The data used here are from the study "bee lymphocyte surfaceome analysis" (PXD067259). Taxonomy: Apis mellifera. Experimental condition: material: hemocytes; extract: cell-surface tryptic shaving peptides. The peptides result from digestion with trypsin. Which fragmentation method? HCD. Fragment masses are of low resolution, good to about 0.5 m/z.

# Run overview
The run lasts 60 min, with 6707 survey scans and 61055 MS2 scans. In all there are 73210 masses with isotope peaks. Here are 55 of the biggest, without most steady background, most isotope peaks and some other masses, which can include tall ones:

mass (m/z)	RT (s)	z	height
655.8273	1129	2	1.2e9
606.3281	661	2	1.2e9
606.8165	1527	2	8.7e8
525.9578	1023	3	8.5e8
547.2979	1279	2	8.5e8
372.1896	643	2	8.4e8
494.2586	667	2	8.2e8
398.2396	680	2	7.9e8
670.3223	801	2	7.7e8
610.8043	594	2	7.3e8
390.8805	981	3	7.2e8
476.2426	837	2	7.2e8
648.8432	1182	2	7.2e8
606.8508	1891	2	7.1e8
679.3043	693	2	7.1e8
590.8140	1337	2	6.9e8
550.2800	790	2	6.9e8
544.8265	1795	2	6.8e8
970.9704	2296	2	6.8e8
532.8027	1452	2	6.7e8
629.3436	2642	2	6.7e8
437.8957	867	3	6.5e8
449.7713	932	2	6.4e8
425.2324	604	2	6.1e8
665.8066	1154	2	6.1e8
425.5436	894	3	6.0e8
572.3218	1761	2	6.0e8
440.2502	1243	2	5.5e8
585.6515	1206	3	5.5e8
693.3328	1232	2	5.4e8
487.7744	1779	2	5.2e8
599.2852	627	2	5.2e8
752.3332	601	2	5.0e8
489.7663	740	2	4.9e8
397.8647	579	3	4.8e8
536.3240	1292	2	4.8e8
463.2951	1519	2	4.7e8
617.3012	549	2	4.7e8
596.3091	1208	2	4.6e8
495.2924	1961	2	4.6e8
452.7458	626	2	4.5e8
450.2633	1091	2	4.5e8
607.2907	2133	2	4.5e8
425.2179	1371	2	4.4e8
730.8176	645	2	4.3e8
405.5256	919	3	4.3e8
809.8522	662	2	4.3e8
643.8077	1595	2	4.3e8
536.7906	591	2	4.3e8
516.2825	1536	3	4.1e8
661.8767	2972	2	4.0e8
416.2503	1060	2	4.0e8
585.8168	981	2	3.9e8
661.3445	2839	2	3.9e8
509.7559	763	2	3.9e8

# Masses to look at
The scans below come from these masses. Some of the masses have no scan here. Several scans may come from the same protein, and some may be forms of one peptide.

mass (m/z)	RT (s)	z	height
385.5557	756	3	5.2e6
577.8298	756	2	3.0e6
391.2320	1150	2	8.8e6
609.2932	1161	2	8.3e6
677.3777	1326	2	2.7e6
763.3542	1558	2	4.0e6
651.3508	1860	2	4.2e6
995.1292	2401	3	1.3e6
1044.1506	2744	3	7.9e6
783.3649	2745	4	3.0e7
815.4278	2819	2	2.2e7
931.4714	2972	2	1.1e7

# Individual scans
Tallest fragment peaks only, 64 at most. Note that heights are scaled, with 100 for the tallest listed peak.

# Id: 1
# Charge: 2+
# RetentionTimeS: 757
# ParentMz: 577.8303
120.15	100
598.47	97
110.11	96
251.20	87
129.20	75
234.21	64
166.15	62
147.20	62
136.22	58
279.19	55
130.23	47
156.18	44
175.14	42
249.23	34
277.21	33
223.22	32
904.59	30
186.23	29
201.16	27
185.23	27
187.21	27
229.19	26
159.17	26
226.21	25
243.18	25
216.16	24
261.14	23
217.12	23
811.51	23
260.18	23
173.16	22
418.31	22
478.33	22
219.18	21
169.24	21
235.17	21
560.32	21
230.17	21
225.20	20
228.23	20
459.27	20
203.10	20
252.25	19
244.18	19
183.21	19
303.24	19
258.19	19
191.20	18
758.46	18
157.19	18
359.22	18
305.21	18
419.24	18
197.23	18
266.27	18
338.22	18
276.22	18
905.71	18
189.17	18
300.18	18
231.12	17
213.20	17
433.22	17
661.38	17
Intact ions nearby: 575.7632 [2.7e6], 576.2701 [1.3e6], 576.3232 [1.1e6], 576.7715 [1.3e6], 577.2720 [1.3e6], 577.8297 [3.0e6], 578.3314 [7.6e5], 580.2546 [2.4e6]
Peptide: IHSINATLASK [firm, 99%]
Source protein: transketolase (550804, A0A7M7R943)
Peak labels:
* 110.11 = imm(H)
* 251.20 = b2
* 129.20 = y1-H2O
* 234.21 = y2
* 147.20 = y1
* 223.22 = a2
* 904.59 = y9
* 216.16 = y2-H2O
* 260.18 = y5^2
* 418.31 = y4
* 305.21 = y3
* 338.22 = b3
* 905.71 = y9 M+1
* 433.22 = b4-H2O

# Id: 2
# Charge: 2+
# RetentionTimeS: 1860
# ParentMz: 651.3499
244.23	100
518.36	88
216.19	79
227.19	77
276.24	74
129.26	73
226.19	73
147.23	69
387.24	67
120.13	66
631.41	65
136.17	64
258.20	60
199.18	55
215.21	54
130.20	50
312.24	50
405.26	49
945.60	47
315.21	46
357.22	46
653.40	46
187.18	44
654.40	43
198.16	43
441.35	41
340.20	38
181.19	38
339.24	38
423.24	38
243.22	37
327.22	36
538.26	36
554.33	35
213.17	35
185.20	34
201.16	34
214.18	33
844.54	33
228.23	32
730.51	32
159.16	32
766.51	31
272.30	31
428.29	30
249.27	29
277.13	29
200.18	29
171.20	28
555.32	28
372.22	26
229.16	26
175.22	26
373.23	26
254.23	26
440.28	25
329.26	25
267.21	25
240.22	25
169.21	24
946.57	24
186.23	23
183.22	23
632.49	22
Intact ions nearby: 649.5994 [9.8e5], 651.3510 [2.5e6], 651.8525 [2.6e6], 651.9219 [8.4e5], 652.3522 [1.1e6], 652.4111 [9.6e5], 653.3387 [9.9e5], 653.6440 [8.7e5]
Peptide: QDITNVILEEK [firm, 99%]
Source protein: Dihydroorotate dehydrogenase (quinone), mitochondrial (LOC100577081, A0A7M7G9N5)
Peak labels:
* 244.23 = b2
* 518.36 = y4
* 216.19 = a2
* 276.24 = y2
* 226.19 = b2-H2O
* 147.23 = y1
* 631.41 = y5
* 405.26 = y3
* 945.60 = y8
* 357.22 = b3
* 653.40 = b6-H2O
* 340.20 = b3-NH3
* 339.24 = b3-H2O
* 554.33 = b5-H2O
* 844.54 = y7
* 730.51 = y6
* 766.51 = b7-H2O
* 440.28 = b4-H2O
* 329.26 = a3
* 946.57 = y8 M+1
* 632.49 = y5 M+1

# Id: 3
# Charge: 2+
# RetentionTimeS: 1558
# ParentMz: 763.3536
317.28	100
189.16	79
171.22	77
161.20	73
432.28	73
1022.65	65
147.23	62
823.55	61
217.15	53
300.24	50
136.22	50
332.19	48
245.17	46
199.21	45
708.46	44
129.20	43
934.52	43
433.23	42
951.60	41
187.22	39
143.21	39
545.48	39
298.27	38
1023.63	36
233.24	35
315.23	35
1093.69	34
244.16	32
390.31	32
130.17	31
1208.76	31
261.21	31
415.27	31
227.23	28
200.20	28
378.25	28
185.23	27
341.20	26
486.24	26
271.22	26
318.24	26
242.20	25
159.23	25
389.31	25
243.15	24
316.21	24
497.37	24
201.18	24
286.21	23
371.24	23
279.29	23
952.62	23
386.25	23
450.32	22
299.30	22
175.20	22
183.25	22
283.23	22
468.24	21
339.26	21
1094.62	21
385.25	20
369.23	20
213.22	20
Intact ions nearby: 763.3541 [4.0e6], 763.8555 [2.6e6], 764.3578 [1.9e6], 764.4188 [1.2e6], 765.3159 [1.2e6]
Peptide: TSEDAAQDYIDGIK [firm, 99%]
Source protein: Dihydroorotate dehydrogenase (quinone), mitochondrial (LOC100577081, A0A7M7G9N5)
Peak labels:
* 317.28 = y3
* 189.16 = b2
* 171.22 = b2-H2O
* 161.20 = a2
* 432.28 = y4
* 1022.65 = y9
* 147.23 = y1
* 823.55 = y7
* 300.24 = b3-H2O
* 136.22 = imm(Y)
* 708.46 = y6
* 129.20 = y1-H2O
* 951.60 = y8
* 545.48 = y5
* 1023.63 = y9 M+1
* 1093.69 = y10
* 1208.76 = y11
* 415.27 = b4-H2O
* 486.24 = b5-H2O
* 318.24 = b3
* 242.20 = y2-H2O
* 952.62 = y8 M+1

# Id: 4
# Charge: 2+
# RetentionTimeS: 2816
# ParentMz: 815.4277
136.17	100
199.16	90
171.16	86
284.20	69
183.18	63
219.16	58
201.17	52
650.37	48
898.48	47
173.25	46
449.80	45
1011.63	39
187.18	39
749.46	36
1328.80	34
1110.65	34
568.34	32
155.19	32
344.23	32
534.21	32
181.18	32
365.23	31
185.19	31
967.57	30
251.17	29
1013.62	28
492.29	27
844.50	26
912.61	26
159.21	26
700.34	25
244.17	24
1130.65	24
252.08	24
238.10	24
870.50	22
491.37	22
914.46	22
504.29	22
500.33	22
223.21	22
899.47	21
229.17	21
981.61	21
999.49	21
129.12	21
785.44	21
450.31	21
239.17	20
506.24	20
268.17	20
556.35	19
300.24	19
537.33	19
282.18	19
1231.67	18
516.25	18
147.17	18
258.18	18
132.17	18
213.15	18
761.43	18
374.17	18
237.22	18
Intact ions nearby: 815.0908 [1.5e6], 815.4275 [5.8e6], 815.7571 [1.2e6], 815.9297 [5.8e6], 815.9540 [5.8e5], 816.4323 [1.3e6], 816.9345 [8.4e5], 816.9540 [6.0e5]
Peptide: LSTPTYGDLNHLVSL [firm, 99%]
Source protein: Tubulin beta chain (408782, A0A7M7TEW6)
Peak labels:
* 136.17 = imm(Y)
* 284.20 = b3-H2O
* 183.18 = b2-H2O
* 219.16 = y2
* 201.17 = b2
* 173.25 = a2
* 1328.80 = y12
* 568.34 = y5
* 967.57 = y9
* 1130.65 = y10
* 500.33 = b5
* 300.24 = y3-H2O
* 1231.67 = y11
* 132.17 = y1

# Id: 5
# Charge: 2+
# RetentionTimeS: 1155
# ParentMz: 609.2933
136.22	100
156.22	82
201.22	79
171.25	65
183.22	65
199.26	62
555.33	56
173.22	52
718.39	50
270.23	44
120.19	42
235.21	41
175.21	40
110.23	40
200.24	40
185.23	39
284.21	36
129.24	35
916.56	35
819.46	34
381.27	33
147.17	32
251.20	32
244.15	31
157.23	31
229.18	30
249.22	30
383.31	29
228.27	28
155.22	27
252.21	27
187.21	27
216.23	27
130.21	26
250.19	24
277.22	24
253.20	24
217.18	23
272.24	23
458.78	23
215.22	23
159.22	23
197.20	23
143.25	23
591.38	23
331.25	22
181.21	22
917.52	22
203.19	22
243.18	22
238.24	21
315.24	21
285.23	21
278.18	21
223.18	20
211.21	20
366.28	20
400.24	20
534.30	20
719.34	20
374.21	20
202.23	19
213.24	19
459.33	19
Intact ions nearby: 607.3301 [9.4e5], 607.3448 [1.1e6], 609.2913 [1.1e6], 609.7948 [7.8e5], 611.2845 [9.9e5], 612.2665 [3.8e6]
Compared with scan 4, this peptide measures about 412.27 Da lighter. Shared peaks include that scan's b2. Moved by the same mass: that scan's y5 to 156.22 (y1 here), y9 to 555.33 (y5 here), y10 to 718.39 (y6 here), y11 to 819.46 (y7 here), y12 to 916.56 (y8 here).
Peptide: LSTPTYGDLNH [firm, 99%]
Source protein: Tubulin beta chain (408782, A0A7M7TEW6)
Peak labels:
* 136.22 = imm(Y)
* 156.22 = y1
* 201.22 = b2
* 183.22 = b2-H2O
* 555.33 = y5
* 173.22 = a2
* 718.39 = y6
* 270.23 = y2
* 110.23 = imm(H)
* 284.21 = b3-H2O
* 916.56 = y8
* 819.46 = y7
* 381.27 = b4-H2O
* 383.31 = y3
* 458.78 = y8^2
* 917.52 = y8 M+1
* 366.28 = y3-NH3
* 719.34 = y6 M+1

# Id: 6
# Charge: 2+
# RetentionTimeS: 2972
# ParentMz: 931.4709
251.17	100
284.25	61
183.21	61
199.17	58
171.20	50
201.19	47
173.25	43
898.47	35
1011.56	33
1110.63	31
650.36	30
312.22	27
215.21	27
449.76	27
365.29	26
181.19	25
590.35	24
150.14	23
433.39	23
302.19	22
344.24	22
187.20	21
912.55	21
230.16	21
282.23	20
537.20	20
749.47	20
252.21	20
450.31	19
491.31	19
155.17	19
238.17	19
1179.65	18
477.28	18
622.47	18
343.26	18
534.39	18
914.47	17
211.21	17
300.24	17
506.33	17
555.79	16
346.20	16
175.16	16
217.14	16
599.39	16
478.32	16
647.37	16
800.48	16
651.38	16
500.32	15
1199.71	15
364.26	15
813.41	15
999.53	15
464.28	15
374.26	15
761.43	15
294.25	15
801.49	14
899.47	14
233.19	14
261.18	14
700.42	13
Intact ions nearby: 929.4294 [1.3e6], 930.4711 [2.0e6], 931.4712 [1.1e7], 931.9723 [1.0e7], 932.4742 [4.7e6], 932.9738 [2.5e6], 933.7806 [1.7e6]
Against scan 4, the neutral mass is about 232.09 Da heavier. Recurring here: that scan's b2 and b5. Moved by the same mass: that scan's y1 to 364.26 (y3 here), y5 to 800.48 (y7 here).
Peptide: LSTPTYGDLNHLVSLTM [firm, 99%]
Source protein: Tubulin beta chain (408782, A0A7M7TEW6)
Peak labels:
* 251.17 = y2
* 284.25 = b3-H2O
* 183.21 = b2-H2O
* 201.19 = b2
* 173.25 = a2
* 150.14 = y1
* 302.19 = b3
* 914.47 = y8
* 346.20 = y3-H2O
* 800.48 = y7
* 500.32 = b5
* 1199.71 = y11 or b11
* 364.26 = y3
* 233.19 = y2-H2O

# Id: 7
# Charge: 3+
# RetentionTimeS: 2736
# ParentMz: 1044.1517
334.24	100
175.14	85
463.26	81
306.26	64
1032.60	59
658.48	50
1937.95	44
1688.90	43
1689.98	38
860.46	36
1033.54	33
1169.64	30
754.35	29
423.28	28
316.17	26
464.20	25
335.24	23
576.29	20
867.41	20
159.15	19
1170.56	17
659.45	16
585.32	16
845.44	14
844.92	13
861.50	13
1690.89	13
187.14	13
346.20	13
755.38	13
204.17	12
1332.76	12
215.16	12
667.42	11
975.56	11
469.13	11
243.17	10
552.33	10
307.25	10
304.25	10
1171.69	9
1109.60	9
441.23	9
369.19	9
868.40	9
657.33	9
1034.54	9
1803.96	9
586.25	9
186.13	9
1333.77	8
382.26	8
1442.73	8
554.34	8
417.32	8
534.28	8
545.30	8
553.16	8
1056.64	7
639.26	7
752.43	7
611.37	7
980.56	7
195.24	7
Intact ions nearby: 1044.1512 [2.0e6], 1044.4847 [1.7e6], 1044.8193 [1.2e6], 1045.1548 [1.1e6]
Peptide: FWEIISDEHGIDPTGTYHGDSDLQLER [firm, 99%]
Source protein: Tubulin beta chain (408782, A0A7M7TEW6)
Peak labels:
* 334.24 = b2
* 175.14 = y1
* 463.26 = b3
* 306.26 = a2
* 1032.60 = y9
* 658.48 = y5
* 1688.90 = y15
* 1689.98 = y15 M+1
* 860.46 = y7
* 1033.54 = y9 M+1
* 1169.64 = y10
* 316.17 = b2-H2O
* 464.20 = b3 M+1
* 576.29 = b4
* 159.15 = imm(W)
* 1170.56 = y10 M+1
* 659.45 = y5 M+1
* 585.32 = y10^2
* 844.92 = y15^2
* 861.50 = y7 M+1
* 1332.76 = y11
* 975.56 = y8
* 304.25 = y2
* 1803.96 = y16
* 1333.77 = y11 M+1
* 1442.73 = b12
* 417.32 = y3
* 545.30 = y4

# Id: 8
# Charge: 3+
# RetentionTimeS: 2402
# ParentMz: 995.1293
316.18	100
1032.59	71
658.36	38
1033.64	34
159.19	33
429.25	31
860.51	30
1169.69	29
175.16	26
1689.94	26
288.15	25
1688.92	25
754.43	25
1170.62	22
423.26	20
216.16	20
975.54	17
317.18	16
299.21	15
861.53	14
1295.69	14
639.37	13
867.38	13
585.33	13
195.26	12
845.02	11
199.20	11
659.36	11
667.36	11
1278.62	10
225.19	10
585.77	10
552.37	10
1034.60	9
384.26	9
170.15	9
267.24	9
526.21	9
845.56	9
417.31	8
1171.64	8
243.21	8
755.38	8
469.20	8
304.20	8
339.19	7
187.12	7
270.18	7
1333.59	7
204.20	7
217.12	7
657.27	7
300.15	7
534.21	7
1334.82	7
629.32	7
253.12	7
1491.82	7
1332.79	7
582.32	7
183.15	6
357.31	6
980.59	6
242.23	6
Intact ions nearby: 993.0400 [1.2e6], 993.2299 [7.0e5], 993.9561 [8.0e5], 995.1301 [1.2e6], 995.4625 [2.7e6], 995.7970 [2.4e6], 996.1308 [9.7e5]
Relative to scan 7, this peptide measures about 147.07 Da lighter. Shared peaks include scan 7's y7, y8, y9, y10, y10^2, y11, y15 and y15^2. Shifted by that mass: scan 7's b3 to 316.18 (b2 here), b4 to 429.25 (b3 here), b12 to 1295.69 (b11 here).
Peptide: WEIISDEHGIDPTGTYHGDSDLQLER [firm, 99%]
Source protein: Tubulin beta chain (408782, A0A7M7TEW6)
Peak labels:
* 316.18 = b2
* 1032.59 = y9
* 658.36 = y5
* 1033.64 = y9 M+1
* 159.19 = imm(W)
* 429.25 = b3
* 860.51 = y7
* 1169.69 = y10
* 175.16 = y1
* 1689.94 = y15 M+1
* 288.15 = a2
* 1688.92 = y15
* 1170.62 = y10 M+1
* 975.54 = y8
* 861.53 = y7 M+1
* 1295.69 = b11
* 585.33 = y10^2
* 845.02 = y15^2
* 659.36 = y5 M+1
* 417.31 = y3
* 304.20 = y2
* 534.21 = b9^2
* 629.32 = b5
* 1332.79 = y11

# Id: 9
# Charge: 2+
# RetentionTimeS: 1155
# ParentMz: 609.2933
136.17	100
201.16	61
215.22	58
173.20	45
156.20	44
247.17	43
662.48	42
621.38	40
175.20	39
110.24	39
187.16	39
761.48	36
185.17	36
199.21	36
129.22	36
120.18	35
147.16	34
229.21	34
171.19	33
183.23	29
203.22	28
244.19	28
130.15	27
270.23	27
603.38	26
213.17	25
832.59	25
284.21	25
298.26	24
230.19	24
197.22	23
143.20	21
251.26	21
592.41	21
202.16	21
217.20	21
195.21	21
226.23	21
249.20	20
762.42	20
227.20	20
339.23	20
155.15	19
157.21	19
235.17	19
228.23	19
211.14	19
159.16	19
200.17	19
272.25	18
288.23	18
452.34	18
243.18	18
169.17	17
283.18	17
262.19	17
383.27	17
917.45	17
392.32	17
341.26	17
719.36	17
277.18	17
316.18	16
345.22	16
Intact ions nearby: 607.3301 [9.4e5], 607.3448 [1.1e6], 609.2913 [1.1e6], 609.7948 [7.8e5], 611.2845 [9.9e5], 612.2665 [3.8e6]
Peptide: LSTPTYGDLNH [speculative, 35%]
Source protein: Tubulin beta chain (408782, A0A7M7TEW6), if the peptide is right
Peak labels:
* 136.17 = imm(Y)
* 201.16 = b2
* 173.20 = a2
* 156.20 = y1
* 110.24 = imm(H)
* 183.23 = b2-H2O
* 270.23 = y2
* 284.21 = b3-H2O
* 383.27 = y3

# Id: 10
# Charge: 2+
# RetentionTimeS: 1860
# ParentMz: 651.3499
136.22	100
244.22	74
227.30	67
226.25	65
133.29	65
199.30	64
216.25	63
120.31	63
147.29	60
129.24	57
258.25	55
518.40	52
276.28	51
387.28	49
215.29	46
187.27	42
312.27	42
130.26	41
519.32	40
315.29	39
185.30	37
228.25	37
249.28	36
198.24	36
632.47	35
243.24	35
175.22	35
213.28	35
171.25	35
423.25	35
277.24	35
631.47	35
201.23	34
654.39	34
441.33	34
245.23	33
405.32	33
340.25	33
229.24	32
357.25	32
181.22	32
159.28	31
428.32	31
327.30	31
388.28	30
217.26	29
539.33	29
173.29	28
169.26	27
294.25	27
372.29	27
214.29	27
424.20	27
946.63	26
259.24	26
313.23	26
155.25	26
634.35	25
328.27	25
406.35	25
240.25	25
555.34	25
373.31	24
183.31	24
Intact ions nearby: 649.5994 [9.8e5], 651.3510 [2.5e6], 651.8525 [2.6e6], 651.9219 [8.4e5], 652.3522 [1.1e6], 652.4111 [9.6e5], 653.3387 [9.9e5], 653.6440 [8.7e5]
The same precursor as scan 2 and at about the same time. The peaks in common include scan 2's b2, b3, y1, y2, y3, y4 and y5.
Peptide: QDITNVILEEK [firm, 99%]
Source protein: Dihydroorotate dehydrogenase (quinone), mitochondrial (LOC100577081, A0A7M7G9N5)
Peak labels:
* 244.22 = b2
* 226.25 = b2-H2O
* 216.25 = a2
* 147.29 = y1
* 129.24 = y1-H2O
* 518.40 = y4
* 276.28 = y2
* 631.47 = y5
* 441.33 = b4-NH3
* 405.32 = y3
* 340.25 = b3-NH3
* 357.25 = b3
* 555.34 = b5-NH3

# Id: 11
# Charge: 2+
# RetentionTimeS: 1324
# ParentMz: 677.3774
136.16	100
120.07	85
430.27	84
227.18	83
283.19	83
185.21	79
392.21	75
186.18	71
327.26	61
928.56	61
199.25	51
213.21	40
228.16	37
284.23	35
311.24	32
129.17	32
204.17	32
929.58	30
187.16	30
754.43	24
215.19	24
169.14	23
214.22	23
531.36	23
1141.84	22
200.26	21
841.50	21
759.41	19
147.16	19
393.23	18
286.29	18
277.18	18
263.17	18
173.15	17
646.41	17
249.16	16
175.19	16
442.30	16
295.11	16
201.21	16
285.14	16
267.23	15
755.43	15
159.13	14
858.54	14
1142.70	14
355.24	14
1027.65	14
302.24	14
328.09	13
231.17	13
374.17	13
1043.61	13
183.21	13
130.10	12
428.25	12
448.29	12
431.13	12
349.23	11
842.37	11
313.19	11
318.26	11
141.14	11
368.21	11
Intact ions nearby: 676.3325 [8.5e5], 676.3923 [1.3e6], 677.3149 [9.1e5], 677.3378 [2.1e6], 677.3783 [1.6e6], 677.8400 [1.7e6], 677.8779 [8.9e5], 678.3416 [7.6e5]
Peptide: VINVSSPNTPGLR [firm, 99%]
Source protein: Dihydroorotate dehydrogenase (quinone), mitochondrial (LOC100577081, A0A7M7G9N5)
Peak labels:
* 185.21 = a2
* 327.26 = b3
* 928.56 = y9
* 213.21 = b2
* 929.58 = y9 M+1
* 754.43 = y7
* 841.50 = y8
* 175.19 = y1
* 442.30 = y4
* 755.43 = y7 M+1
* 1027.65 = y10
* 842.37 = y8 M+1

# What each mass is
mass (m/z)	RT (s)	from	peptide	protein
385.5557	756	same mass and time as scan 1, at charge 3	IHSINATLASK	transketolase (A0A7M7R943)
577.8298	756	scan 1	IHSINATLASK	transketolase (A0A7M7R943)
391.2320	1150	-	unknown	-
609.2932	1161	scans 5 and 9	LSTPTYGDLNH	Tubulin beta chain (A0A7M7TEW6)
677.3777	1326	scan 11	VINVSSPNTPGLR	Dihydroorotate dehydrogenase (quinone), mitochondrial (A0A7M7G9N5)
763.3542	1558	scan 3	TSEDAAQDYIDGIK	Dihydroorotate dehydrogenase (quinone), mitochondrial (A0A7M7G9N5)
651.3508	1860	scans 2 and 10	QDITNVILEEK	Dihydroorotate dehydrogenase (quinone), mitochondrial (A0A7M7G9N5)
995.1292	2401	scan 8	WEIISDEHGIDPTGTYHGDSDLQLER	Tubulin beta chain (A0A7M7TEW6)
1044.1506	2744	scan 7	FWEIISDEHGIDPTGTYHGDSDLQLER	Tubulin beta chain (A0A7M7TEW6)
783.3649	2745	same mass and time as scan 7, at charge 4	FWEIISDEHGIDPTGTYHGDSDLQLER	Tubulin beta chain (A0A7M7TEW6)
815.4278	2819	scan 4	LSTPTYGDLNHLVSL	Tubulin beta chain (A0A7M7TEW6)
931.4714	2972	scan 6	LSTPTYGDLNHLVSLTM	Tubulin beta chain (A0A7M7TEW6)

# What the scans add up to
- Scans 2, 3, 10 and 11: 3 peptides of Dihydroorotate dehydrogenase (quinone), mitochondrial (LOC100577081, A0A7M7G9N5). These scans cover residues 182-195, 205-217 and 259-269 of its 392 residues.
- Scans 4, 5, 6, 7 and 8: 5 peptides of Tubulin beta chain (408782, A0A7M7TEW6). These scans cover residues 20-46 and 217-233 of its 447 residues. Scan 9 may belong here too.